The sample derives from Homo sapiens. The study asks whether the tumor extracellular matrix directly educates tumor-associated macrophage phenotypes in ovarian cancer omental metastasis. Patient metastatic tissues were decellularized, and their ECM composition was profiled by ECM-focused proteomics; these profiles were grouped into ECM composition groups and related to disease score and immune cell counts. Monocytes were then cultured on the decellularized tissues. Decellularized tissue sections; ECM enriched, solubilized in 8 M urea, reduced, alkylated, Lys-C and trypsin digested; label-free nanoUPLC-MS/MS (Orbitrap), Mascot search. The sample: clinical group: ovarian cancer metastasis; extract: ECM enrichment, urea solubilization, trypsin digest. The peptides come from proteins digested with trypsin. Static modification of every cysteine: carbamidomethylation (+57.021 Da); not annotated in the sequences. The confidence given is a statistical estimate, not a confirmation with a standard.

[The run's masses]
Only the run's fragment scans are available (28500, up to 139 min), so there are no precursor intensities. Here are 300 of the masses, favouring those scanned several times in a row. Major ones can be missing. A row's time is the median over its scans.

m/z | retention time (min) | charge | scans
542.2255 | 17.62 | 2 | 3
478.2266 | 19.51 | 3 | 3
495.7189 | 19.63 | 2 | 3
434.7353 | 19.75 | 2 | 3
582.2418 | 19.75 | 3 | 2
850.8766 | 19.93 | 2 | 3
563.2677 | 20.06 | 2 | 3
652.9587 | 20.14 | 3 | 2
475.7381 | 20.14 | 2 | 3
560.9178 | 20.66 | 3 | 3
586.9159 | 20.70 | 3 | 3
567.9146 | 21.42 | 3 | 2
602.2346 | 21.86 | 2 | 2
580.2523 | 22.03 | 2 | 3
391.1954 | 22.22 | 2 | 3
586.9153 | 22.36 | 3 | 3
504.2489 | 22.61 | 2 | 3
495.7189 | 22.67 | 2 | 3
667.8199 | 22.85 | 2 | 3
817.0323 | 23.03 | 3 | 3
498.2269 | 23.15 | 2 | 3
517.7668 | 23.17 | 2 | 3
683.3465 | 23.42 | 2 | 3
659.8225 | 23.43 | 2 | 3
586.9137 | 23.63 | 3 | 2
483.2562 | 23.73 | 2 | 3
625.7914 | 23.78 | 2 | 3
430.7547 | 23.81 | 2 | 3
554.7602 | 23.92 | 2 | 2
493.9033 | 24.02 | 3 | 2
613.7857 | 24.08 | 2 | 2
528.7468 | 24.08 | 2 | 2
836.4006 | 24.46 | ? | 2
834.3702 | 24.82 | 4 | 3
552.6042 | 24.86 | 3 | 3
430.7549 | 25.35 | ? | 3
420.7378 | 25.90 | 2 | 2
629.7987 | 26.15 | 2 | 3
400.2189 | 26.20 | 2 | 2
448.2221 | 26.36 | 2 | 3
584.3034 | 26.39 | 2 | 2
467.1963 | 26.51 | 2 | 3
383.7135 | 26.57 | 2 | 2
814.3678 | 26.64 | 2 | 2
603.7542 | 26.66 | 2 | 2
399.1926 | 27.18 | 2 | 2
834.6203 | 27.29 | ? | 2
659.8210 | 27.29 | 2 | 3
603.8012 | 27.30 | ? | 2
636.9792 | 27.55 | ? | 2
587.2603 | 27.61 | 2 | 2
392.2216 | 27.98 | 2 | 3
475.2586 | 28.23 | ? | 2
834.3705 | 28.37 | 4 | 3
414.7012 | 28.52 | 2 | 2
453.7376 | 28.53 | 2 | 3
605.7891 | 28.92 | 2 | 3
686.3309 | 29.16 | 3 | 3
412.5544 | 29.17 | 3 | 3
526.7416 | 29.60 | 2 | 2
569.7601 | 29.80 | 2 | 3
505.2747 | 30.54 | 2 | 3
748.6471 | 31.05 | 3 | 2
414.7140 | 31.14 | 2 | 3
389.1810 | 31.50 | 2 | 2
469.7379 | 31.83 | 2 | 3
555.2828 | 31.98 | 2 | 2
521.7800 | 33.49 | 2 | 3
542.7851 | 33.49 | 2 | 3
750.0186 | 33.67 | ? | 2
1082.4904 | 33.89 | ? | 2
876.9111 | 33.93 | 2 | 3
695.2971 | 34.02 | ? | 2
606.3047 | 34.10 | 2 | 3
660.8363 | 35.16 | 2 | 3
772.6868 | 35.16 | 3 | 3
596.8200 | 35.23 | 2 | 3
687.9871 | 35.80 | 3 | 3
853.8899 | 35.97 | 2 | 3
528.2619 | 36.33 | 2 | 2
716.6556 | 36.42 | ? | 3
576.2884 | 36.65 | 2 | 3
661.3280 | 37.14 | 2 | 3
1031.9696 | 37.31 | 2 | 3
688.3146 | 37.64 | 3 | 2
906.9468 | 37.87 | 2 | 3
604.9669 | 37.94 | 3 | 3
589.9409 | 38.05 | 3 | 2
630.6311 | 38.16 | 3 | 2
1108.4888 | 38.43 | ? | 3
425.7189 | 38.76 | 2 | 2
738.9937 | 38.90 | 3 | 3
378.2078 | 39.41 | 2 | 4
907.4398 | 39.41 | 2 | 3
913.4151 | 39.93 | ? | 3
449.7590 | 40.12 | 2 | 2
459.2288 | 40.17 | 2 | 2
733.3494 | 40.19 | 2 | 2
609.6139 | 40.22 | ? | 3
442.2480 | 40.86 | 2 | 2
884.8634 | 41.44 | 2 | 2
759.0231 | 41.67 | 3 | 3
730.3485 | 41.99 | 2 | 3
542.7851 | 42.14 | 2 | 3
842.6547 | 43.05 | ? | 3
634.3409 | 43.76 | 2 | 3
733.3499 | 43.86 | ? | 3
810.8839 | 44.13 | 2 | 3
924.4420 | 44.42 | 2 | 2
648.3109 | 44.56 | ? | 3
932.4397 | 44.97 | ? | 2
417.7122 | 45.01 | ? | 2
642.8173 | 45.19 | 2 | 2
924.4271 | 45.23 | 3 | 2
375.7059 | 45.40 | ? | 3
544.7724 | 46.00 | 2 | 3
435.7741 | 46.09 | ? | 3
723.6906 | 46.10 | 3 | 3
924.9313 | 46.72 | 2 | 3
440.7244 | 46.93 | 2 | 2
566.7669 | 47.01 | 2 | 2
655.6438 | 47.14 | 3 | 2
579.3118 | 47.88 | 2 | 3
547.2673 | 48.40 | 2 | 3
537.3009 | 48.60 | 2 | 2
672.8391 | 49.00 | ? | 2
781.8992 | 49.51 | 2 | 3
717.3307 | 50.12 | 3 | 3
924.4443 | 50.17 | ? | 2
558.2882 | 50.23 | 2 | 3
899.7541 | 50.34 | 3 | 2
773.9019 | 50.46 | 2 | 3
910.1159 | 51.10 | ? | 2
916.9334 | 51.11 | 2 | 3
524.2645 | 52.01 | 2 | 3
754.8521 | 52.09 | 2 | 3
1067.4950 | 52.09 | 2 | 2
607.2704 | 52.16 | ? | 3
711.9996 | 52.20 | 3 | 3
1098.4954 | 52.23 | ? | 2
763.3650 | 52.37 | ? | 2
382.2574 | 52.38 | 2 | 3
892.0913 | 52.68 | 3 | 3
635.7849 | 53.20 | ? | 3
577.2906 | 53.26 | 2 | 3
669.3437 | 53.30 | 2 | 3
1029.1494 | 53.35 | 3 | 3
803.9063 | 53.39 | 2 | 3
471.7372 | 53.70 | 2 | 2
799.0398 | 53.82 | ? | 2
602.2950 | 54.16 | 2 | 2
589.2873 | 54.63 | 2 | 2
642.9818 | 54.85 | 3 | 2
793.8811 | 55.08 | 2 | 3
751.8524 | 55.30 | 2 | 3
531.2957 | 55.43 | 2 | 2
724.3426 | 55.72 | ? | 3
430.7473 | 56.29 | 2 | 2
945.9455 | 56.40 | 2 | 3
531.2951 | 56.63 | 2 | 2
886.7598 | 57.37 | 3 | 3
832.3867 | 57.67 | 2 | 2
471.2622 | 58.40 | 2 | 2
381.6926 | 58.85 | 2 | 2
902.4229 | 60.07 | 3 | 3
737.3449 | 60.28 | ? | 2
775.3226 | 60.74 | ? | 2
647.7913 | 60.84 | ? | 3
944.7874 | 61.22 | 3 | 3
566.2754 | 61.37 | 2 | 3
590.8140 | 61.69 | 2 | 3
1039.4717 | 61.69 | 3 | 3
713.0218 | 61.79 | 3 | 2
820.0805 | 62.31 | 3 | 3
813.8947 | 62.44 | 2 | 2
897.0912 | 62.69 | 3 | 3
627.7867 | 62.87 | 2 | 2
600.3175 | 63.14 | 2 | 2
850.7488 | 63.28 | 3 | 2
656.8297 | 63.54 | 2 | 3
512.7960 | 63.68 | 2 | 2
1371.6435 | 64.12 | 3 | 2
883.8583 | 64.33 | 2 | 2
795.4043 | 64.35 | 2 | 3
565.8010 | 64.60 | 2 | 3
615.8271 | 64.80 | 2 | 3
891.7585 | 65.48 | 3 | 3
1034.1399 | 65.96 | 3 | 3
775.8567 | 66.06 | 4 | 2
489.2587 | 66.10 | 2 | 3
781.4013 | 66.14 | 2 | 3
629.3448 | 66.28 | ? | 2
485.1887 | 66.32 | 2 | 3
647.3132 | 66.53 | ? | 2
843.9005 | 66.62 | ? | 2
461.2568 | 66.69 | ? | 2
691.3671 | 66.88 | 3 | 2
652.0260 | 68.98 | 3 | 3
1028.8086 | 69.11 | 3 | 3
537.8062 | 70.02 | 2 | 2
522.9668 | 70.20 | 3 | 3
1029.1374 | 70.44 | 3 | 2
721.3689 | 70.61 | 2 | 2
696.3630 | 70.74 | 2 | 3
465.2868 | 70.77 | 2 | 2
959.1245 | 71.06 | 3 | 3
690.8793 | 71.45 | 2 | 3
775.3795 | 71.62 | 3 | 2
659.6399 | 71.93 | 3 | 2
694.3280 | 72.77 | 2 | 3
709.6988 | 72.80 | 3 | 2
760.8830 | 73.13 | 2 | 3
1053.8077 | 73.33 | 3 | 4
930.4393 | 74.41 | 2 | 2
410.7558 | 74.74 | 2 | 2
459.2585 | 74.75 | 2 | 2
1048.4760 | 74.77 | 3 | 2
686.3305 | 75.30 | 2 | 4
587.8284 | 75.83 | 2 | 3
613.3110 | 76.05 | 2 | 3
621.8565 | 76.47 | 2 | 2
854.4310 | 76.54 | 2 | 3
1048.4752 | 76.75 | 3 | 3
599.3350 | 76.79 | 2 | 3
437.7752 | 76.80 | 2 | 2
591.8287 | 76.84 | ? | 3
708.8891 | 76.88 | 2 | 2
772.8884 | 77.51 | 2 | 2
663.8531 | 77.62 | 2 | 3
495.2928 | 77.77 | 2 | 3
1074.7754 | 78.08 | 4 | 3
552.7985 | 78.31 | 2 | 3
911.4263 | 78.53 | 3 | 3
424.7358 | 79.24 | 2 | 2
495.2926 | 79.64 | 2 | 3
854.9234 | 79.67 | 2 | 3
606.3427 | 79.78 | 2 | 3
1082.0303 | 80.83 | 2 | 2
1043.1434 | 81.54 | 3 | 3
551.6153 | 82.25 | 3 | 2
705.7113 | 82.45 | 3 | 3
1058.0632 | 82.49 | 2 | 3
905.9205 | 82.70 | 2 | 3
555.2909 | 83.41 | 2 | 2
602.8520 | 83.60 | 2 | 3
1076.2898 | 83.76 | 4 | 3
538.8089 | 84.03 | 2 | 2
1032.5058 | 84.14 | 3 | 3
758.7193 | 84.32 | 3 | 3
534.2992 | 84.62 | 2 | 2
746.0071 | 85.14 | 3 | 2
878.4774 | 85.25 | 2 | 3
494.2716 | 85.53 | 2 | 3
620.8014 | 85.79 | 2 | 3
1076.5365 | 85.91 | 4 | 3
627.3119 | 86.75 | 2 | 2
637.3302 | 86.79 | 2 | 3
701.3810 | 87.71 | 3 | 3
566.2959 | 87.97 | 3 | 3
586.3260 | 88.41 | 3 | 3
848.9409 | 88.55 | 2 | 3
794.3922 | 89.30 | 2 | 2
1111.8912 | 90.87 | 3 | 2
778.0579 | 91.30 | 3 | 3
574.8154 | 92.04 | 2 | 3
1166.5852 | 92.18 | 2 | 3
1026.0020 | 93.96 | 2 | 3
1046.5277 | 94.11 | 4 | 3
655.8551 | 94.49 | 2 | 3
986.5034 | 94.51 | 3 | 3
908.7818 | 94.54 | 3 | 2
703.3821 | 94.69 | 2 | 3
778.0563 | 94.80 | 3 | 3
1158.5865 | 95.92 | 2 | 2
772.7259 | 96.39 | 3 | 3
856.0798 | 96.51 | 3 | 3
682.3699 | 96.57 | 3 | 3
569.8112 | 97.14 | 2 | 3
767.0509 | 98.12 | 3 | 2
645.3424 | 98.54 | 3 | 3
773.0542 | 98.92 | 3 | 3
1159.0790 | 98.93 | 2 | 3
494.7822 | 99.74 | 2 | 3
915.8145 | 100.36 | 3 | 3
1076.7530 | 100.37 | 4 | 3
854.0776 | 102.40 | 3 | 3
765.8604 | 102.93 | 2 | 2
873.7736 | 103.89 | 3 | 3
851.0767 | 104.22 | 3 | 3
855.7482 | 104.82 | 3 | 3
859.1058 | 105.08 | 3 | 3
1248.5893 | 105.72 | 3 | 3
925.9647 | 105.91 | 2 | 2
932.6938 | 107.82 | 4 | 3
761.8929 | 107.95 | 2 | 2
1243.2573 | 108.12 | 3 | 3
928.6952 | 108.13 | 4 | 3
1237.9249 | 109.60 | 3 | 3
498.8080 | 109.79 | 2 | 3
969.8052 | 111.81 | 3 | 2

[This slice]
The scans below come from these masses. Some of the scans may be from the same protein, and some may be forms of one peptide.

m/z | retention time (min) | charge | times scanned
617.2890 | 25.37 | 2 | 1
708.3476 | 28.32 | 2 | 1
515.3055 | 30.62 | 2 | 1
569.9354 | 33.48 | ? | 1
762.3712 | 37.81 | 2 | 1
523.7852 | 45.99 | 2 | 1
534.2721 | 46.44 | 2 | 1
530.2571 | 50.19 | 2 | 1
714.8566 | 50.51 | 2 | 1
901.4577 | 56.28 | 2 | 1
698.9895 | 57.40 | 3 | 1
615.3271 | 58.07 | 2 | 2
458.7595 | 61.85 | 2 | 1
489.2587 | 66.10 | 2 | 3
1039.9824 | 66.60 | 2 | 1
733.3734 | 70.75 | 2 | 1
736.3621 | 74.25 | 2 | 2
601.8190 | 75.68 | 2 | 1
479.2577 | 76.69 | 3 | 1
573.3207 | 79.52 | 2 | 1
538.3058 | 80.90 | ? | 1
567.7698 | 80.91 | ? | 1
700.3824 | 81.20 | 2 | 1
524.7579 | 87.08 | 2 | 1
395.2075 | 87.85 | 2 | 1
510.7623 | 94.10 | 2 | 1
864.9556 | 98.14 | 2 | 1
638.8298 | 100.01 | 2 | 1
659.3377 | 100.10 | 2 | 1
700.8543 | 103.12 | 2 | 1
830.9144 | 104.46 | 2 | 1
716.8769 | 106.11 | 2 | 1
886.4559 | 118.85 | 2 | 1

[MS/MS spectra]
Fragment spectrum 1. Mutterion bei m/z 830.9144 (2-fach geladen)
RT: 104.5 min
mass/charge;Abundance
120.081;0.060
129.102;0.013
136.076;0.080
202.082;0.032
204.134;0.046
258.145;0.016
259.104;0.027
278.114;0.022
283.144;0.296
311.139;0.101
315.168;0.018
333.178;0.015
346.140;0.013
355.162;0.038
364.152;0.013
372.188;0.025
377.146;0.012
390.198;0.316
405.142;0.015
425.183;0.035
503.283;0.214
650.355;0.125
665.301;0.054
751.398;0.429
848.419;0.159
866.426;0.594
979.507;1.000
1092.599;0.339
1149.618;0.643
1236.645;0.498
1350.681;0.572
Best candidate: FYNSGLLDTFIGEGK
P(correct): 0.99
Alternative assignments: nothing close
Annotation: 204.134 [y_2], 333.178 [y_3], 390.198 [y_4], 503.283 [y_5], 650.355 [y_6], 751.398 [y_7], 866.426 [y_8], 979.507 [y_9], 1092.599 [y_10], 1149.618 [y_11], 1236.645 [y_12], 1350.681 [y_13], 311.139 [b_2], 425.183 [b_3], 129.102 [y_1-H2O], 315.168 [y_3-H2O], 372.188 [y_4-H2O], 848.419 [y_8-H2O], 283.144 [a_2], 202.082 [internal-NS], 258.145 [internal-SGL], 259.104 [internal-NSG], 278.114 [internal-YN], 346.140 [internal-DTF-H2O], 364.152 [internal-DTF], 120.081 [immonium F], 136.076 [immonium Y]

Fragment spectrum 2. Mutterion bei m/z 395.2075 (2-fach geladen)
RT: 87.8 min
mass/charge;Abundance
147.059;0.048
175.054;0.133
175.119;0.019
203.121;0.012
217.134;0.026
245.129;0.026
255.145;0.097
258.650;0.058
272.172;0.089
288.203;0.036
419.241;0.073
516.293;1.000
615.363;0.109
Best candidate: MAAPMLR
P(correct): 0.75
Alternative assignments: NGTPFPR picked at isotope +1 0.10
Annotation, assuming the first: 175.119 [y_1], 288.203 [y_2], 419.241 [y_3], 516.293 [y_4], 258.650 [y_4 2+], 217.134 [internal-ML-CO], 245.129 [internal-ML]

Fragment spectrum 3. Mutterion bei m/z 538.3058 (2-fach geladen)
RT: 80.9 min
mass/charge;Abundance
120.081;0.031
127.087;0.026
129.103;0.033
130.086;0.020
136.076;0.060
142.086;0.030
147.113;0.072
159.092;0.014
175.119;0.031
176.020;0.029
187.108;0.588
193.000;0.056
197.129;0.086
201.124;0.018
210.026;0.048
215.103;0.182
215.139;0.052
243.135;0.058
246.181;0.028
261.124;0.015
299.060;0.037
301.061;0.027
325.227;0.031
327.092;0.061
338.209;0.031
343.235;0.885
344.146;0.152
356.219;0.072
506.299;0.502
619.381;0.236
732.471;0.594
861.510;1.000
Best candidate: DVELLYPVK
P(correct): 0.99
Alternative assignments: nothing close
Annotation: 147.113 [y_1], 246.181 [y_2], 343.235 [y_3], 506.299 [y_4], 619.381 [y_5], 732.471 [y_6], 861.510 [y_7], 215.103 [b_2], 344.146 [b_3], 129.103 [y_1-H2O], 130.086 [y_1-NH3], 325.227 [y_3-H2O], 187.108 [a_2], 197.129 [internal-PV], 215.139 [internal-EL-CO], 243.135 [internal-EL], 261.124 [internal-YP], 338.209 [internal-ELL-H2O], 356.219 [internal-ELL], 136.076 [immonium Y]

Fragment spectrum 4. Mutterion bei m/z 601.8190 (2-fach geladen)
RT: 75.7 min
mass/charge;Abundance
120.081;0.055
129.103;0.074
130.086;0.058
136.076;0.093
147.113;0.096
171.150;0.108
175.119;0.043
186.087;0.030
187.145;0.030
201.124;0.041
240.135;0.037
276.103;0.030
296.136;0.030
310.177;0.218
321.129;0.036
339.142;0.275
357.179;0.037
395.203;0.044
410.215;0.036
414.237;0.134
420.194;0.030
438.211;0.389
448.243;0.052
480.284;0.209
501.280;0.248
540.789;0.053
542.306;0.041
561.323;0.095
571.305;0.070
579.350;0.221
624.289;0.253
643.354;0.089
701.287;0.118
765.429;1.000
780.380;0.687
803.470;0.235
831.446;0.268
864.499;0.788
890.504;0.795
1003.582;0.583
Best candidate: (+43.01)-GTHVWVGLYK
P(correct): 0.80
Alternative assignments: nothing close
Annotation: 147.113 [y_1], 310.177 [y_2], 480.284 [y_4], 579.350 [y_5], 765.429 [y_6], 864.499 [y_7], 501.280 [y_8 2+], 339.142 [b_3], 438.211 [b_4], 624.289 [b_5], 780.380 [b_7], 129.103 [y_1-H2O], 130.086 [y_1-NH3], 321.129 [b_3-H2O], 410.215 [a_4], 136.076 [immonium Y]

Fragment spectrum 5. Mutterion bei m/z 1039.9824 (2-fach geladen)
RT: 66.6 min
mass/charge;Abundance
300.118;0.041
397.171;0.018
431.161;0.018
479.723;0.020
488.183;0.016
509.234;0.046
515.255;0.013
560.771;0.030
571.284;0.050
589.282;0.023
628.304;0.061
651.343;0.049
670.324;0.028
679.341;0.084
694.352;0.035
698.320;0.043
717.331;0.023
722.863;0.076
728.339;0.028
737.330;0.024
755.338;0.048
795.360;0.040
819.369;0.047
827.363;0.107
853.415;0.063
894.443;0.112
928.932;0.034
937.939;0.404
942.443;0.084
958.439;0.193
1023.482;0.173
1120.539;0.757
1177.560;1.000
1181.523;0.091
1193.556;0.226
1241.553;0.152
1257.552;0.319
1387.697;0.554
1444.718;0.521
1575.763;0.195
Best candidate: GFP(+15.99)GEMGPIGPP(+15.99)GPQGPP(+15.99)GER
P(correct): 0.65
Alternative assignments: nothing close
Annotation: 571.284 [y_5], 628.304 [y_6], 853.415 [y_8], 1023.482 [y_10], 1120.539 [y_11], 560.771 [y_11 2+], 1177.560 [y_12], 589.282 [y_12 2+], 1387.697 [y_14], 694.352 [y_14 2+], 1444.718 [y_15], 722.863 [y_15 2+], 1575.763 [y_16], 937.939 [y_19 2+], 928.932 [y_19-H2O 2+], 300.118 [internal-P(+15.99)GE], 397.171 [internal-PP(+15.99)GE], 431.161 [internal-P(+15.99)GEM], 488.183 [internal-P(+15.99)GEMG]

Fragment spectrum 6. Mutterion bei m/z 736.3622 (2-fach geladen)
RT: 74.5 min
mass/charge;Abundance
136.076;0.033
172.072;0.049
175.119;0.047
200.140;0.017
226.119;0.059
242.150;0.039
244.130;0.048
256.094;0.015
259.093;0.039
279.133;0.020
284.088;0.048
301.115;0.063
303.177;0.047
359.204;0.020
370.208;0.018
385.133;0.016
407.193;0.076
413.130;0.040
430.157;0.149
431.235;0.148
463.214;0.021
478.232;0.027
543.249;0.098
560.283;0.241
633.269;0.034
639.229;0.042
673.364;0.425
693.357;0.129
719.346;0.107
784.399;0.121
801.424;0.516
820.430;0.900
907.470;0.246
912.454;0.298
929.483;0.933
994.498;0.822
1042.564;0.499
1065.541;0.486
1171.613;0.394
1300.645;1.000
Best candidate: (+43.01)-QEELQQLEQQR
P(correct): 0.90
Alternative assignments: nothing close
Annotation: 175.119 [y_1], 303.177 [y_2], 431.235 [y_3], 560.283 [y_4], 673.364 [y_5], 801.424 [y_6], 929.483 [y_7], 1042.564 [y_8], 1171.613 [y_9], 1300.645 [y_10], 172.072 [b_1], 301.115 [b_2], 430.157 [b_3], 543.249 [b_4], 912.454 [b_7], 784.399 [y_6-NH3], 284.088 [b_2-NH3], 413.130 [b_3-NH3], 242.150 [internal-LQ], 259.093 [internal-EE], 370.208 [internal-LQQ]

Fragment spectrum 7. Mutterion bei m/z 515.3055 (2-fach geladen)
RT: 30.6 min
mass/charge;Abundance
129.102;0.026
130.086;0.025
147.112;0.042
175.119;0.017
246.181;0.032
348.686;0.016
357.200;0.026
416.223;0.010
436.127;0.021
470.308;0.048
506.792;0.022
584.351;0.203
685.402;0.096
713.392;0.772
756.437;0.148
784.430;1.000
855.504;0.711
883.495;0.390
Best candidate: RLTVNEAVK
P(correct): 0.99
Alternative assignments: nothing close
Annotation: 147.112 [y_1], 246.181 [y_2], 470.308 [b_4], 584.351 [b_5], 713.392 [b_6], 357.200 [b_6 2+], 784.430 [b_7], 883.495 [b_8], 129.102 [y_1-H2O], 130.086 [y_1-NH3], 348.686 [b_6-NH3 2+], 685.402 [a_6], 756.437 [a_7], 855.504 [a_8], 506.792 [parent-NH3 2+]

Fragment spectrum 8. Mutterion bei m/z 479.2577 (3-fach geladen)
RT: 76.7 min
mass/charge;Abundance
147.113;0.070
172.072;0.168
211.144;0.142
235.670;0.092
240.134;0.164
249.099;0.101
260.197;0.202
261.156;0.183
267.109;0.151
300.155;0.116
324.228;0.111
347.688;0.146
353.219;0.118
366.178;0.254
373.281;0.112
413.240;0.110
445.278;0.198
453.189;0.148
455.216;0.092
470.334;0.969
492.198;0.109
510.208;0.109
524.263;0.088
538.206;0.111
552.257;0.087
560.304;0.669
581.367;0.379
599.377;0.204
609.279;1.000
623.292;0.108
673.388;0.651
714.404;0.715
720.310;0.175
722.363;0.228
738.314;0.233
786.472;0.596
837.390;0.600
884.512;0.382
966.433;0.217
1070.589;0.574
Best candidate: VEHWGLDEPLLK
P(correct): 0.99
Alternative assignments: nothing close
Annotation: 147.113 [y_1], 260.197 [y_2], 373.281 [y_3], 470.334 [y_4], 235.670 [y_4 2+], 599.377 [y_5], 714.404 [y_6], 884.512 [y_8], 1070.589 [y_9], 366.178 [b_3], 552.257 [b_4], 609.279 [b_5], 722.363 [b_6], 837.390 [b_7], 966.433 [b_8], 581.367 [y_5-H2O], 524.263 [a_4], 211.144 [internal-PL], 249.099 [internal-EH-H2O], 267.109 [internal-EH], 324.228 [internal-PLL], 453.189 [internal-EHW], 455.216 [internal-LDEP], 510.208 [internal-EHWG]

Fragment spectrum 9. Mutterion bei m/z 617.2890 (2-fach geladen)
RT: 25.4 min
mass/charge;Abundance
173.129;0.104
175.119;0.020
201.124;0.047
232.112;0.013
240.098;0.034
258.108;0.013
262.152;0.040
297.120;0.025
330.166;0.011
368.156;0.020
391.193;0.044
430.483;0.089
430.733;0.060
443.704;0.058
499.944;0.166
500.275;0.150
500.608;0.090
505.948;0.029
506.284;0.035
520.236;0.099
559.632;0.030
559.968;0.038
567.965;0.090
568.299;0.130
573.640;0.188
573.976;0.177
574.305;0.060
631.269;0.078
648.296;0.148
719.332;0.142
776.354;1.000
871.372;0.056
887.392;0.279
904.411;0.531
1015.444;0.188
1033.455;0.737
Best candidate: SLEQGAQEESR
P(correct): 0.99
Alternative assignments: nothing close
Annotation: 175.119 [y_1], 262.152 [y_2], 391.193 [y_3], 520.236 [y_4], 648.296 [y_5], 719.332 [y_6], 776.354 [y_7], 904.411 [y_8], 1033.455 [y_9], 201.124 [b_2], 330.166 [b_3], 631.269 [y_5-NH3], 887.392 [y_8-NH3], 443.704 [y_8-H2O 2+], 1015.444 [y_9-H2O], 173.129 [a_2], 240.098 [internal-EQ-H2O], 258.108 [internal-EQ]

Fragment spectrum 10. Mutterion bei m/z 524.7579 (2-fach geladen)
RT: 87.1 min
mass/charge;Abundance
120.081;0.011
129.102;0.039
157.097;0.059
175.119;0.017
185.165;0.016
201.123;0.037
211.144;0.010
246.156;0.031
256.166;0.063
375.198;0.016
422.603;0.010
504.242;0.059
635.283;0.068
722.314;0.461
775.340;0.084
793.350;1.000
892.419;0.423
Best candidate: (+43.01)-LVASMEEAR
P(correct): 0.85
Alternative assignments: nothing close
Annotation: 175.119 [y_1], 246.156 [y_2], 375.198 [y_3], 504.242 [y_4], 635.283 [y_5], 722.314 [y_6], 793.350 [y_7], 892.419 [y_8], 157.097 [b_1], 256.166 [b_2], 775.340 [y_7-H2O], 129.102 [a_1]

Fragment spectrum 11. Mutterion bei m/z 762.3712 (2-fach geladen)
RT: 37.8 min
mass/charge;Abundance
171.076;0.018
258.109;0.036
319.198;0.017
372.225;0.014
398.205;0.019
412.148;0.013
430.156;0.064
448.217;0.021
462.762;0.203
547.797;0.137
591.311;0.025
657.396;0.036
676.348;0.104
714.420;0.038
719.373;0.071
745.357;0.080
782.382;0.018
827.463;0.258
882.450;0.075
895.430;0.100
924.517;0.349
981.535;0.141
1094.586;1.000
Best candidate: GDP(+15.99)GSP(+15.99)GPP(+15.99)GPAGIATK
P(correct): 0.70
Alternative assignments: nothing close
Annotation: 319.198 [y_3], 657.396 [y_7], 714.420 [y_8], 827.463 [y_9], 924.517 [y_10], 462.762 [y_10 2+], 981.535 [y_11], 1094.586 [y_12], 547.797 [y_12 2+], 591.311 [y_13 2+], 676.348 [y_15 2+], 430.156 [b_5], 412.148 [b_5-H2O], 258.109 [a_3], 171.076 [internal-P(+15.99)G]

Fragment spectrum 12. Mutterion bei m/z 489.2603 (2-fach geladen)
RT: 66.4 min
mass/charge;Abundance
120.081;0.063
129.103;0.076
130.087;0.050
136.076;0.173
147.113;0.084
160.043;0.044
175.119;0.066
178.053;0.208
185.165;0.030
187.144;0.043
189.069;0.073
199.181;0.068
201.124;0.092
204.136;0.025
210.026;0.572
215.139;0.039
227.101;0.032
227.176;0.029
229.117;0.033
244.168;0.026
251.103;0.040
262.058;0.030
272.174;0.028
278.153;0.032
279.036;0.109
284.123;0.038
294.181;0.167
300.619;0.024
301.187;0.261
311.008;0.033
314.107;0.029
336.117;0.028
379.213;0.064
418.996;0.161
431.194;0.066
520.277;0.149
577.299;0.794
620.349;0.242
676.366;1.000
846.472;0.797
Best candidate: MGIVGPEFK
P(correct): 0.99
Alternative assignments: nothing close
Annotation: 147.113 [y_1], 294.181 [y_2], 520.277 [y_4], 577.299 [y_5], 676.366 [y_6], 846.472 [y_8], 189.069 [b_2], 129.103 [y_1-H2O], 130.087 [y_1-NH3], 227.101 [internal-PE], 284.123 [internal-GPE], 431.194 [internal-GPEF], 120.081 [immonium F]

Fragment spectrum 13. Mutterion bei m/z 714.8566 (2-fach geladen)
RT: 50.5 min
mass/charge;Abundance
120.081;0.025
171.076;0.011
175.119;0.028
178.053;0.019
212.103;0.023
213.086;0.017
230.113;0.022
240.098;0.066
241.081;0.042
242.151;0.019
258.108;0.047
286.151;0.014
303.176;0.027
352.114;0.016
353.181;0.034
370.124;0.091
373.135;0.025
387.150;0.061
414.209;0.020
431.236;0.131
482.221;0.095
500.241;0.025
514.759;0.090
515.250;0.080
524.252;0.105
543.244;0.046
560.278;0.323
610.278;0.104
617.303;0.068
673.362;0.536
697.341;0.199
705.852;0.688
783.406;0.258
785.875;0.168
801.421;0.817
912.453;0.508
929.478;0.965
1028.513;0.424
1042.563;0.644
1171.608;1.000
Compared with scan 6, the neutral mass is about 43.01 Da lighter. The peaks in common include scan 6's y_2, y_3, y_4, y_5, y_6, y_7, y_8 and y_9. Shifted by that mass: scan 6's b_2 to 258.108, b_3 to 387.150.
Best candidate: QEELQQLEQQR
P(correct): 0.99
Alternative assignments: nothing close
Annotation: 175.119 [y_1], 303.176 [y_2], 431.236 [y_3], 560.278 [y_4], 673.362 [y_5], 801.421 [y_6], 929.478 [y_7], 1042.563 [y_8], 1171.608 [y_9], 258.108 [b_2], 387.150 [b_3], 286.151 [y_2-NH3], 414.209 [y_3-NH3], 783.406 [y_6-H2O], 912.453 [y_7-NH3], 240.098 [b_2-H2O], 241.081 [b_2-NH3], 370.124 [b_3-NH3], 482.221 [b_4-H2O], 610.278 [b_5-H2O], 230.113 [a_2], 705.852 [parent-H2O 2+], 242.151 [internal-LQ]

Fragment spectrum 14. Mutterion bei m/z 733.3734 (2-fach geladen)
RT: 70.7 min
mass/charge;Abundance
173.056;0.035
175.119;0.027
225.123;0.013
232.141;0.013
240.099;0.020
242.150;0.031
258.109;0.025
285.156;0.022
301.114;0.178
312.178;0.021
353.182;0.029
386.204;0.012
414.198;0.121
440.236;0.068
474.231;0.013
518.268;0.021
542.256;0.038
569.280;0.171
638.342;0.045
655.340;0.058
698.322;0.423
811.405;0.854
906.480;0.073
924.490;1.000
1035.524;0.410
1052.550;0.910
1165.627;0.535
Best candidate: (+43.01)-EQLQLLEEQHR
P(correct): 0.90
Alternative assignments: nothing close
Annotation: 175.119 [y_1], 312.178 [y_2], 440.236 [y_3], 569.280 [y_4], 698.322 [y_5], 811.405 [y_6], 924.490 [y_7], 1052.550 [y_8], 1165.627 [y_9], 173.056 [b_1], 301.114 [b_2], 414.198 [b_3], 542.256 [b_4], 655.340 [b_5], 906.480 [y_7-H2O], 1035.524 [y_8-NH3], 518.268 [y_8-NH3 2+], 638.342 [y_10-H2O 2+], 386.204 [a_3], 240.099 [internal-EQ-H2O], 242.150 [internal-QL], 258.109 [internal-EQ]

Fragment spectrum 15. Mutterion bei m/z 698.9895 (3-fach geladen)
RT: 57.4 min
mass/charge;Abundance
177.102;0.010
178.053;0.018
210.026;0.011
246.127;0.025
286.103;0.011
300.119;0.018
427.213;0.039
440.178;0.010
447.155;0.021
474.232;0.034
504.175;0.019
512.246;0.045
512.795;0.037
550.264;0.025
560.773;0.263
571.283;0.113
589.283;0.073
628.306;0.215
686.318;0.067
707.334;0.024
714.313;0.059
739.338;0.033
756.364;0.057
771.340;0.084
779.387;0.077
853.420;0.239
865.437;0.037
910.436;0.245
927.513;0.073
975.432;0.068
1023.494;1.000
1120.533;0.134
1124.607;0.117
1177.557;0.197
Best candidate: GFP(+15.99)GEM(+15.99)GPIGPP(+15.99)GPQGPP(+15.99)GER
P(correct): 0.25
Alternative assignments: GFP(+15.99)GEMGP(+15.99)IGPP(+15.99)GPQGPP(+15.99)GER 0.10
Annotation, assuming the first: 474.232 [y_4], 571.283 [y_5], 628.306 [y_6], 756.364 [y_7], 853.420 [y_8], 427.213 [y_8 2+], 910.436 [y_9], 1023.494 [y_10], 512.246 [y_10 2+], 1120.533 [y_11], 560.773 [y_11 2+], 1177.557 [y_12], 589.283 [y_12 2+], 975.432 [b_10], 739.338 [y_7-NH3], 177.102 [a_2], 300.119 [internal-P(+15.99)GE], 447.155 [internal-P(+15.99)GEM(+15.99)], 504.175 [internal-P(+15.99)GEM(+15.99)G], 550.264 [internal-PP(+15.99)GPQG]

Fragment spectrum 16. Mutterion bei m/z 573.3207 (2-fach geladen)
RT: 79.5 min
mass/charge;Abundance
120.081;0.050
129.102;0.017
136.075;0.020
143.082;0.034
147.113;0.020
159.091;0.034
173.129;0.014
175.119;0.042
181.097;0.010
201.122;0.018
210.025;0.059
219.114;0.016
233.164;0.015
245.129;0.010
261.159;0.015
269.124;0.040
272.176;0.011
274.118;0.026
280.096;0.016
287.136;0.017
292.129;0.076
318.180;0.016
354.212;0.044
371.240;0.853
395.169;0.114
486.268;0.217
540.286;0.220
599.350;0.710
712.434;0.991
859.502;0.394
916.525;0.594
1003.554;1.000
Best candidate: AASGFLLDPVR
P(correct): 0.99
Alternative assignments: nothing close
Annotation: 175.119 [y_1], 371.240 [y_3], 486.268 [y_4], 599.350 [y_5], 712.434 [y_6], 859.502 [y_7], 916.525 [y_8], 1003.554 [y_9], 143.082 [b_2], 287.136 [b_4], 354.212 [y_3-NH3], 269.124 [b_4-H2O], 233.164 [internal-FL-CO], 261.159 [internal-FL], 274.118 [internal-SGF-H2O], 292.129 [internal-SGF], 318.180 [internal-GFL], 120.081 [immonium F]

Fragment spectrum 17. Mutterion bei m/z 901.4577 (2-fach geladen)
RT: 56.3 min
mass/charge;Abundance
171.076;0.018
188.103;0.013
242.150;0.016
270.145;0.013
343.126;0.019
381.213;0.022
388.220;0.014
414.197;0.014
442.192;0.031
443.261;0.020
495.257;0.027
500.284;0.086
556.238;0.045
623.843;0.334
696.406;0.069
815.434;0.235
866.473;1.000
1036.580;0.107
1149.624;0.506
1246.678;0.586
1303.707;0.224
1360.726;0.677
Best candidate: GDP(+15.99)GVGGPP(+15.99)GLP(+15.99)GPVGPAGAK
P(correct): 0.70
Alternative assignments: nothing close
Annotation: 443.261 [y_5], 500.284 [y_6], 696.406 [y_8], 866.473 [y_10], 1036.580 [y_12], 1149.624 [y_13], 1246.678 [y_14], 623.843 [y_14 2+], 1303.707 [y_15], 1360.726 [y_16], 815.434 [y_19 2+], 343.126 [b_4], 442.192 [b_5], 556.238 [b_7], 414.197 [a_5], 171.076 [internal-P(+15.99)G], 270.145 [internal-P(+15.99)GV], 381.213 [internal-PP(+15.99)GL]

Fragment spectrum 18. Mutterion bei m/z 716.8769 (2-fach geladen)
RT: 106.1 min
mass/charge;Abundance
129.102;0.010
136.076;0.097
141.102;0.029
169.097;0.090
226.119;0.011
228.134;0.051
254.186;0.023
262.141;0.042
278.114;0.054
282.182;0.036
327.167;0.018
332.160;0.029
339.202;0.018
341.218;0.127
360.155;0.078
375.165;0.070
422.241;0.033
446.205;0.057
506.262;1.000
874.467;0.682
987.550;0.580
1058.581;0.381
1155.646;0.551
Best candidate: (+43.01)-AYPAIGTPIPFDK
P(correct): 0.85
Alternative assignments: nothing close
Annotation: 262.141 [y_2], 506.262 [y_4], 874.467 [y_8], 987.550 [y_9], 1058.581 [y_10], 1155.646 [y_11], 278.114 [b_2], 375.165 [b_3], 446.205 [b_4], 129.102 [y_1-H2O], 141.102 [internal-PA-CO], 169.097 [internal-PA], 282.182 [internal-PAI], 332.160 [internal-YPA], 339.202 [internal-PAIG], 360.155 [internal-PFD], 136.076 [immonium Y]

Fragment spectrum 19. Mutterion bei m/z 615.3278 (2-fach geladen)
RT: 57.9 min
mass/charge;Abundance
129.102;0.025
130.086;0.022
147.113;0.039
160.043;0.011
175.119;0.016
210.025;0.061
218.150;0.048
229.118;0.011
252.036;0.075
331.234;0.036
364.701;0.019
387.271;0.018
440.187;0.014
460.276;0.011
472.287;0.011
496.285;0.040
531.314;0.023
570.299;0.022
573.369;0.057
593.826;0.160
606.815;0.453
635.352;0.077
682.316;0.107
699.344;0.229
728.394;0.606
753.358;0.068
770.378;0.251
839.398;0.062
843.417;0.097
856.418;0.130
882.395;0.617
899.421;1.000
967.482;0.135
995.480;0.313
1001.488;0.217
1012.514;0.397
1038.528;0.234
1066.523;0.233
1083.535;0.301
Best candidate: (+43.01)-RQELEAELAK
P(correct): 0.70
Alternative assignments: nothing close
Annotation: 147.113 [y_1], 218.150 [y_2], 331.234 [y_3], 460.276 [y_4], 531.314 [y_5], 570.299 [b_4], 699.344 [b_5], 770.378 [b_6], 899.421 [b_7], 1012.514 [b_8], 1083.535 [b_9], 129.102 [y_1-H2O], 130.086 [y_1-NH3], 440.187 [b_3-NH3], 682.316 [b_5-NH3], 753.358 [b_6-NH3], 882.395 [b_7-NH3], 995.480 [b_8-NH3], 1066.523 [b_9-NH3], 606.815 [parent-NH3 2+]

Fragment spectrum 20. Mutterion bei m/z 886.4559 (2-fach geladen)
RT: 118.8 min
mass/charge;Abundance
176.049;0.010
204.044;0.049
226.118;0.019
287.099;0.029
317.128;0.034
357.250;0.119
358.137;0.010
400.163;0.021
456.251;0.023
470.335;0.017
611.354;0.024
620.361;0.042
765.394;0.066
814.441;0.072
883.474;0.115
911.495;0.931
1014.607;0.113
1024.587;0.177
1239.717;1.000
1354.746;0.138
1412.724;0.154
Best candidate: (+43.01)-CITDPQTGLCLLPLK
P(correct): 0.90
Alternative assignments: nothing close
Annotation: 357.250 [y_3], 470.335 [y_4], 1014.607 [y_9], 1239.717 [y_11], 620.361 [y_11 2+], 1354.746 [y_12], 204.044 [b_1], 317.128 [b_2], 611.354 [y_11-H2O 2+], 400.163 [b_3-H2O], 176.049 [a_1], 226.118 [internal-PQ]

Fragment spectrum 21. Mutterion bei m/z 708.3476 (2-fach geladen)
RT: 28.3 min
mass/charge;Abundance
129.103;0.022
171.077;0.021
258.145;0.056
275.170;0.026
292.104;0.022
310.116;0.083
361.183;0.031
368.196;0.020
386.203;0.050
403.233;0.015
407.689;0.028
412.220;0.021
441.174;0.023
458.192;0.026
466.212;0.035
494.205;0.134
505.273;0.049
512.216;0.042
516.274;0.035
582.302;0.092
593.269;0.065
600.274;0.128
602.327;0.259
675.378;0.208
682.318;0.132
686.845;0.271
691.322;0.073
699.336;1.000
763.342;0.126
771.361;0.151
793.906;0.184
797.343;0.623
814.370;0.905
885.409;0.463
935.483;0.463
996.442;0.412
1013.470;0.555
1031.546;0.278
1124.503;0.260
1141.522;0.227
Best candidate: (+43.01)-REEAAVDAQQQK
P(correct): 0.70
Alternative assignments: nothing close
Annotation: 275.170 [y_2], 403.233 [y_3], 602.327 [y_5], 458.192 [b_3], 600.274 [b_5], 699.336 [b_6], 814.370 [b_7], 407.689 [b_7 2+], 885.409 [b_8], 1013.470 [b_9], 1141.522 [b_10], 129.103 [y_1-H2O], 258.145 [y_2-NH3], 386.203 [y_3-NH3], 441.174 [b_3-NH3], 512.216 [b_4-NH3], 682.318 [b_6-NH3], 797.343 [b_7-NH3], 996.442 [b_9-NH3], 1124.503 [b_10-NH3]

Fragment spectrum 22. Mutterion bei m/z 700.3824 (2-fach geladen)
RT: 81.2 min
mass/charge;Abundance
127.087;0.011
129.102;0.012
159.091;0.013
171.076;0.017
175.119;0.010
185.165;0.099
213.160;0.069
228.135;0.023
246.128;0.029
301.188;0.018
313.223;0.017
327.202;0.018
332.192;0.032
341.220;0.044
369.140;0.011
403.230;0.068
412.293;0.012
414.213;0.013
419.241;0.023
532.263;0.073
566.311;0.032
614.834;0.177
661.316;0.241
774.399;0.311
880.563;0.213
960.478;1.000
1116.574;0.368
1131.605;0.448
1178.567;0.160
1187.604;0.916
Best candidate: VIAGVWLEEAGQK
P(correct): 0.99
Alternative assignments: nothing close
Annotation: 332.192 [y_3], 403.230 [y_4], 661.316 [y_6], 774.399 [y_7], 960.478 [y_8], 1116.574 [y_10], 1187.604 [y_11], 213.160 [b_2], 341.220 [b_4], 129.102 [y_1-H2O], 185.165 [a_2], 313.223 [a_4], 228.135 [internal-AGV], 414.213 [internal-AGVW], 159.091 [immonium W]

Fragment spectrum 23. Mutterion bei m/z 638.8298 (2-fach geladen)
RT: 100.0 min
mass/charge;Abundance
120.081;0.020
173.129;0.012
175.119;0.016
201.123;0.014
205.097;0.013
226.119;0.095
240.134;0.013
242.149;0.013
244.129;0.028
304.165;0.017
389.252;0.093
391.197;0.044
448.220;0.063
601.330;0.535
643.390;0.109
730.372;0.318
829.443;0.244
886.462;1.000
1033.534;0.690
Best candidate: (+43.01)-TVFGVEPDLTR
P(correct): 0.90
Alternative assignments: nothing close
Annotation: 175.119 [y_1], 389.252 [y_3], 601.330 [y_5], 730.372 [y_6], 829.443 [y_7], 886.462 [y_8], 1033.534 [y_9], 244.129 [b_2], 391.197 [b_3], 448.220 [b_4], 226.119 [b_2-H2O], 205.097 [internal-FG], 304.165 [internal-VFG], 120.081 [immonium F]

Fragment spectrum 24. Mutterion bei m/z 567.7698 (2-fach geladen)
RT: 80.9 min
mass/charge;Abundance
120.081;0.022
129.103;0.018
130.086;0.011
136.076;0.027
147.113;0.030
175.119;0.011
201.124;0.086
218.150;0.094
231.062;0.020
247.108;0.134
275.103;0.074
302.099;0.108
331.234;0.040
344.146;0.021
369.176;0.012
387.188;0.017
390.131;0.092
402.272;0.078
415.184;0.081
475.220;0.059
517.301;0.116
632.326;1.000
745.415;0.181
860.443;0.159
Best candidate: (-17.03)-QYDIDDAIAK
P(correct): 0.99
Alternative assignments: nothing close
Annotation: 147.113 [y_1], 218.150 [y_2], 331.234 [y_3], 402.272 [y_4], 517.301 [y_5], 632.326 [y_6], 745.415 [y_7], 860.443 [y_8], 275.103 [b_2], 390.131 [b_3], 129.103 [y_1-H2O], 130.086 [y_1-NH3], 201.124 [y_2-NH3], 247.108 [a_2], 231.062 [internal-DD], 302.099 [internal-DDA], 344.146 [internal-DID], 415.184 [internal-IDDA], 136.076 [immonium Y]

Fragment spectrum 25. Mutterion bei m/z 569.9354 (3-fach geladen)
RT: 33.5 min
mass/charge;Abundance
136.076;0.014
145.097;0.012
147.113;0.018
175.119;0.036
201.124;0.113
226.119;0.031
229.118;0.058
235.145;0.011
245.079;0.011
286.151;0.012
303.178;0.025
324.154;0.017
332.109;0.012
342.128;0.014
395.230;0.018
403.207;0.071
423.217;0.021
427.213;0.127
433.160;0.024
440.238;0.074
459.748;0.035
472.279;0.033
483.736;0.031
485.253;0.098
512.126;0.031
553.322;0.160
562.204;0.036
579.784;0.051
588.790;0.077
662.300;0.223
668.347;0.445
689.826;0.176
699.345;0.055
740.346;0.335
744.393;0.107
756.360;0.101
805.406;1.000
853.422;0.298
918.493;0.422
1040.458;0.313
Best candidate: VETSDEEIHDLHQR
P(correct): 0.99
Alternative assignments: nothing close
Annotation: 175.119 [y_1], 303.178 [y_2], 440.238 [y_3], 553.322 [y_4], 668.347 [y_5], 805.406 [y_6], 403.207 [y_6 2+], 918.493 [y_7], 459.748 [y_7 2+], 588.790 [y_9 2+], 689.826 [y_11 2+], 740.346 [y_12 2+], 229.118 [b_2], 1040.458 [b_9], 286.151 [y_2-NH3], 579.784 [y_9-H2O 2+], 201.124 [a_2], 245.079 [internal-DE], 332.109 [internal-SDE], 433.160 [internal-ETSD]

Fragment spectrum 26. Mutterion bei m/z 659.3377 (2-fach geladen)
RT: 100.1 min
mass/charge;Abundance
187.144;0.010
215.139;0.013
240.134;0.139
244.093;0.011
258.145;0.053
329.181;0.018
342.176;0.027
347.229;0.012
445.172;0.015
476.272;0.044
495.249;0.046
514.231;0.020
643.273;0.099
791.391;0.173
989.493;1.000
Best candidate: (+43.01)-TLAPTWEELSK
P(correct): 0.90
Alternative assignments: nothing close
Annotation: 347.229 [y_3], 476.272 [y_4], 791.391 [y_6], 989.493 [y_8], 495.249 [y_8 2+], 258.145 [b_2], 329.181 [b_3], 240.134 [b_2-H2O], 445.172 [internal-WEE], 514.231 [internal-PTWE], 643.273 [internal-PTWEE]

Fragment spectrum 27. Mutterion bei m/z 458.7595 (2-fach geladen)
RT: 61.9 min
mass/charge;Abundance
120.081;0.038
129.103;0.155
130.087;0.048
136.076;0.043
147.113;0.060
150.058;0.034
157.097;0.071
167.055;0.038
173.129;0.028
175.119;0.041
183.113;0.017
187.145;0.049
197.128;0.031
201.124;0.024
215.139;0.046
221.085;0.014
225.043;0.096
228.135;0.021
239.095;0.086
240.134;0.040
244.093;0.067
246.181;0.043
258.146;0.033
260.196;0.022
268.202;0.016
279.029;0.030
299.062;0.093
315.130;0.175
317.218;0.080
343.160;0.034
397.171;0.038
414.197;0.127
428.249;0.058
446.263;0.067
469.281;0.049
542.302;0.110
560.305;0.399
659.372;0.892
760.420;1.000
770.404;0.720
Against scan 7, the neutral mass is about 113.09 Da lighter. Shared peaks include scan 7's y_1 and y_2. Shifted by that mass: that scan's b_8 to 770.404 (b_7 here).
Best candidate: (+43.01)-LTVNEAVK
P(correct): 0.90
Alternative assignments: nothing close
Annotation: 147.113 [y_1], 246.181 [y_2], 317.218 [y_3], 446.263 [y_4], 560.305 [y_5], 659.372 [y_6], 760.420 [y_7], 157.097 [b_1], 258.146 [b_2], 770.404 [b_7], 130.087 [y_1-NH3], 428.249 [y_4-H2O], 240.134 [b_2-H2O], 129.103 [a_1], 173.129 [internal-TV-CO], 183.113 [internal-TV-H2O], 201.124 [internal-TV], 244.093 [internal-NE], 315.130 [internal-NEA], 343.160 [internal-VNE], 414.197 [internal-VNEA]

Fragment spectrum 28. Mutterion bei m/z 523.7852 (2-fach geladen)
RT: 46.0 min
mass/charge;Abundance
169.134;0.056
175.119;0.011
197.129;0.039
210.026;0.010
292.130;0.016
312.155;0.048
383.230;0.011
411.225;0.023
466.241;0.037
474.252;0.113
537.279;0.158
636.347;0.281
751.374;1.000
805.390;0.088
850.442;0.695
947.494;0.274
Best candidate: VPVDVAYQR
P(correct): 0.99
Alternative assignments: nothing close
Annotation: 175.119 [y_1], 466.241 [y_3], 537.279 [y_4], 636.347 [y_5], 751.374 [y_6], 850.442 [y_7], 947.494 [y_8], 474.252 [y_8 2+], 197.129 [b_2], 411.225 [b_4], 169.134 [a_2], 383.230 [a_4], 292.130 [internal-YQ], 312.155 [internal-PVD]

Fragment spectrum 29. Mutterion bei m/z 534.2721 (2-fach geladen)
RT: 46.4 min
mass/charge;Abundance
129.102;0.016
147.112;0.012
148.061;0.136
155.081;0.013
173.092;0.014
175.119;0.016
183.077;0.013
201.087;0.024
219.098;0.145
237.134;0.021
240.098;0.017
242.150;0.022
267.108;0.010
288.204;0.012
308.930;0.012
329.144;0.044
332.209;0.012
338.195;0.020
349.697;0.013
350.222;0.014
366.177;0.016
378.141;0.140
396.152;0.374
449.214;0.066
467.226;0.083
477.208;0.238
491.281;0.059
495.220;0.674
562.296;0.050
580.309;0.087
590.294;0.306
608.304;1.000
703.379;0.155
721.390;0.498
Best candidate: EEHVIIQAE
P(correct): 0.99
Alternative assignments: nothing close
Annotation: 148.061 [y_1], 219.098 [y_2], 396.152 [b_3], 495.220 [b_4], 608.304 [b_5], 721.390 [b_6], 201.087 [y_2-H2O], 329.144 [y_3-H2O], 378.141 [b_3-H2O], 477.208 [b_4-H2O], 590.294 [b_5-H2O], 703.379 [b_6-H2O], 467.226 [a_4], 580.309 [a_5], 237.134 [internal-HV], 242.150 [internal-IQ], 267.108 [internal-EH], 350.222 [internal-HVI], 366.177 [internal-EHV]

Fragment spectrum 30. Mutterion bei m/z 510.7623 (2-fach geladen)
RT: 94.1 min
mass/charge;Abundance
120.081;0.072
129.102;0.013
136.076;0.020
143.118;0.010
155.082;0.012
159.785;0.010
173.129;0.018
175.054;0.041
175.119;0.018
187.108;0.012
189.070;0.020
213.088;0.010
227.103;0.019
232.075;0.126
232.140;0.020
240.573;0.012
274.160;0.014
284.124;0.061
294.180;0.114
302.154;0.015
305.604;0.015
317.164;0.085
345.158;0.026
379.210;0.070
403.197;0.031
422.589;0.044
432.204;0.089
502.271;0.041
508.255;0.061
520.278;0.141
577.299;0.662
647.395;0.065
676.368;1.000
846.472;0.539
Relative to scan 12, this peptide measures about 43.00 Da heavier. Recurring here: that scan's y_2, y_4, y_5, y_6 and y_8. Shifted by that mass: scan 12's b_2 to 232.075.
Best candidate: (+43.01)-MGIVGPEFK
P(correct): 0.90
Alternative assignments: nothing close
Annotation: 294.180 [y_2], 520.278 [y_4], 577.299 [y_5], 676.368 [y_6], 846.472 [y_8], 175.054 [b_1], 232.075 [b_2], 345.158 [b_3], 129.102 [y_1-H2O], 502.271 [y_4-H2O], 317.164 [a_3], 155.082 [internal-GP], 227.103 [internal-PE], 284.124 [internal-GPE], 120.081 [immonium F]

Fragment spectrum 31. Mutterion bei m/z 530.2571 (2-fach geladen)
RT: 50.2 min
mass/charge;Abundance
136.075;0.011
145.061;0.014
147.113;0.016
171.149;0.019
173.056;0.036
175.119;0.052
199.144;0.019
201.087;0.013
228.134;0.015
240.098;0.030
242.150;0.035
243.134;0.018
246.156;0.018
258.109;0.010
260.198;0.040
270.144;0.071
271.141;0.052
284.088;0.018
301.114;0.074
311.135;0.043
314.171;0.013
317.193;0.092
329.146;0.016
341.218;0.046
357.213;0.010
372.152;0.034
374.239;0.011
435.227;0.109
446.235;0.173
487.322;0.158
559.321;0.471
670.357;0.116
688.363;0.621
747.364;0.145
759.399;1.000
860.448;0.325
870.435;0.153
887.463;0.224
Best candidate: (+43.01)-EQAELEAAR
P(correct): 0.90
Alternative assignments: nothing close
Annotation: 175.119 [y_1], 246.156 [y_2], 317.193 [y_3], 446.235 [y_4], 559.321 [y_5], 688.363 [y_6], 759.399 [y_7], 887.463 [y_8], 173.056 [b_1], 301.114 [b_2], 372.152 [b_3], 670.357 [y_6-H2O], 870.435 [y_8-NH3], 435.227 [y_8-H2O 2+], 284.088 [b_2-NH3], 145.061 [a_1], 201.087 [internal-AE], 243.134 [internal-EL], 311.135 [internal-QAE-H2O], 314.171 [internal-AEL], 329.146 [internal-QAE]

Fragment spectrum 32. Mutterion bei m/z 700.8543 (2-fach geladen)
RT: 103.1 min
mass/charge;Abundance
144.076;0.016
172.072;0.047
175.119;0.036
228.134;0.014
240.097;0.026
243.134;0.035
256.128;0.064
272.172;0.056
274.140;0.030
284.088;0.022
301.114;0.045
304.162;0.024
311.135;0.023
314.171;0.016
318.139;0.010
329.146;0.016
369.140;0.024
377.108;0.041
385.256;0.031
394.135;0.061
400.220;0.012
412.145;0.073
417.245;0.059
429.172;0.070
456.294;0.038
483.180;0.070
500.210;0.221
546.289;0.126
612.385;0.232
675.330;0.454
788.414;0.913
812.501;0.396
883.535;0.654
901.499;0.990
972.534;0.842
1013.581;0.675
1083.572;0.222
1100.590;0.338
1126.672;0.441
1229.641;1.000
Best candidate: (+43.01)-QEQALLEEIER
P(correct): 0.85
Alternative assignments: nothing close
Annotation: 175.119 [y_1], 304.162 [y_2], 417.245 [y_3], 546.289 [y_4], 675.330 [y_5], 788.414 [y_6], 901.499 [y_7], 972.534 [y_8], 1100.590 [y_9], 1229.641 [y_10], 172.072 [b_1], 301.114 [b_2], 429.172 [b_3], 500.210 [b_4], 400.220 [y_3-NH3], 1083.572 [y_9-NH3], 284.088 [b_2-NH3], 412.145 [b_3-NH3], 483.180 [b_4-NH3], 144.076 [a_1], 243.134 [internal-LE], 311.135 [internal-EQA-H2O], 329.146 [internal-EQA]

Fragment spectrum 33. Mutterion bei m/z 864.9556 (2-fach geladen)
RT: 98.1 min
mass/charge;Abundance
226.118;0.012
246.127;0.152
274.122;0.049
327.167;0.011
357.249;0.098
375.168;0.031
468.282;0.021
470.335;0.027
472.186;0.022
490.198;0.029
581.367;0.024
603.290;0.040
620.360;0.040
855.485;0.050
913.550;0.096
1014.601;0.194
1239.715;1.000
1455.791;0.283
Against scan 20, the neutral mass is about 43.00 Da lighter. Recurring here: that scan's y_3, y_4, y_9, y_11 and y_11 2+. Shifted by that mass: that scan's b_2 to 274.122.
Best candidate: CITDPQTGLCLLPLK
P(correct): 0.99
Alternative assignments: nothing close
Annotation: 357.249 [y_3], 470.335 [y_4], 913.550 [y_8], 1014.601 [y_9], 1239.715 [y_11], 620.360 [y_11 2+], 1455.791 [y_13], 274.122 [b_2], 375.168 [b_3], 490.198 [b_4], 472.186 [b_4-H2O], 246.127 [a_2], 226.118 [internal-PQ], 327.167 [internal-PQT]

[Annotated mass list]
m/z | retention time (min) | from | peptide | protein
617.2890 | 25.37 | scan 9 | SLEQGAQEESR | PLEC
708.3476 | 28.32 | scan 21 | (+43.01)-REEAAVDAQQQK (uncertain) | PLEC, if the peptide is right
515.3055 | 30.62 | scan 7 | RLTVNEAVK | PLEC
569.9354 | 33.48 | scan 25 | VETSDEEIHDLHQR | EPHX1
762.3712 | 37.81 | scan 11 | GDP(+15.99)GSP(+15.99)GPP(+15.99)GPAGIATK (uncertain) | COL10A1, if the peptide is right
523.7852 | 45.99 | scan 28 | VPVDVAYQR | PLEC (or a close relative)
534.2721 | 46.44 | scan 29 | EEHVIIQAE | HLA-DRA
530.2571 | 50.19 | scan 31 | (+43.01)-EQAELEAAR | PLEC
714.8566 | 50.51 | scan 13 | QEELQQLEQQR | PLEC
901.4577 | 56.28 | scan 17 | GDP(+15.99)GVGGPP(+15.99)GLP(+15.99)GPVGPAGAK (uncertain) | COL10A1, if the peptide is right
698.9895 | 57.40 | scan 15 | GFP(+15.99)GEM(+15.99)GPIGPP(+15.99)GPQGPP(+15.99)GER (only a guess) | COL10A1, if the peptide is right
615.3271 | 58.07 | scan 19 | (+43.01)-RQELEAELAK (uncertain) | PLEC, if the peptide is right
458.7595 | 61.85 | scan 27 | (+43.01)-LTVNEAVK | PLEC
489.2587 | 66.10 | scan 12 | MGIVGPEFK | PLEC
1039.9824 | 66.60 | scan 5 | GFP(+15.99)GEMGPIGPP(+15.99)GPQGPP(+15.99)GER (uncertain) | COL10A1, if the peptide is right
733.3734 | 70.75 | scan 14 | (+43.01)-EQLQLLEEQHR | PLEC
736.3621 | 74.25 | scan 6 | (+43.01)-QEELQQLEQQR | PLEC
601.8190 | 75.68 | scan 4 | (+43.01)-GTHVWVGLYK (uncertain) | COL10A1, if the peptide is right
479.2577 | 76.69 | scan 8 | VEHWGLDEPLLK | HLA-DRA (or a close relative)
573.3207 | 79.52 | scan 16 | AASGFLLDPVR | PLEC
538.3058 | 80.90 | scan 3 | DVELLYPVK | EPHX1
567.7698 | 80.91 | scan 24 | (-17.03)-QYDIDDAIAK | PLEC
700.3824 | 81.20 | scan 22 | VIAGVWLEEAGQK | PLEC
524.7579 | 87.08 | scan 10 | (+43.01)-LVASMEEAR | PLEC
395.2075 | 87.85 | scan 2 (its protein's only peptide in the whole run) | MAAPMLR (uncertain) | GATB, if the peptide is right (rests on one peptide)
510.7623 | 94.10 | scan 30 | (+43.01)-MGIVGPEFK | PLEC
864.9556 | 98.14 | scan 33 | CITDPQTGLCLLPLK | PLEC
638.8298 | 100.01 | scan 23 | (+43.01)-TVFGVEPDLTR | CNDP2
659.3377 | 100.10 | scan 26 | (+43.01)-TLAPTWEELSK | TXNDC5
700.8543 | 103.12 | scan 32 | (+43.01)-QEQALLEEIER | PLEC
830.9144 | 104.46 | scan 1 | FYNSGLLDTFIGEGK | UGP2
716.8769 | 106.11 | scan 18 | (+43.01)-AYPAIGTPIPFDK | COL10A1
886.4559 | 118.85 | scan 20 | (+43.01)-CITDPQTGLCLLPLK | PLEC

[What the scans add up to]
- Scans 3 and 25: 2 peptides of Epoxide hydrolase 1 (EPHX1, P07099). These scans cover residues 53-66 and 278-286 of its 455 residues.
- Scans 6, 7, 9, 10, 12, 13, 14, 16, 20, 22, 24, 27, 28, 30, 31, 32 and 33: 14 peptides of Plectin (PLEC, Q15149). These scans cover residues 1108-1118, 1387-1397, 2100-2108, 2685-2693, 2707-2717, 2733-2743, 2871-2881, 2884-2892, 3162-3174, 3620-3628, 4130-4138, 4245-4259 and 4339-4348 of its 4684 residues. 1 of the peptides could also come from a close relative. Scans 19 and 21 may belong here too.
- Scans 8 and 29: 2 peptides of HLA class II histocompatibility antigen, DR alpha chain (HLA-DRA, P01903). These scans cover residues 28-36 and 190-201 of its 254 residues. 1 of the peptides could also come from a close relative.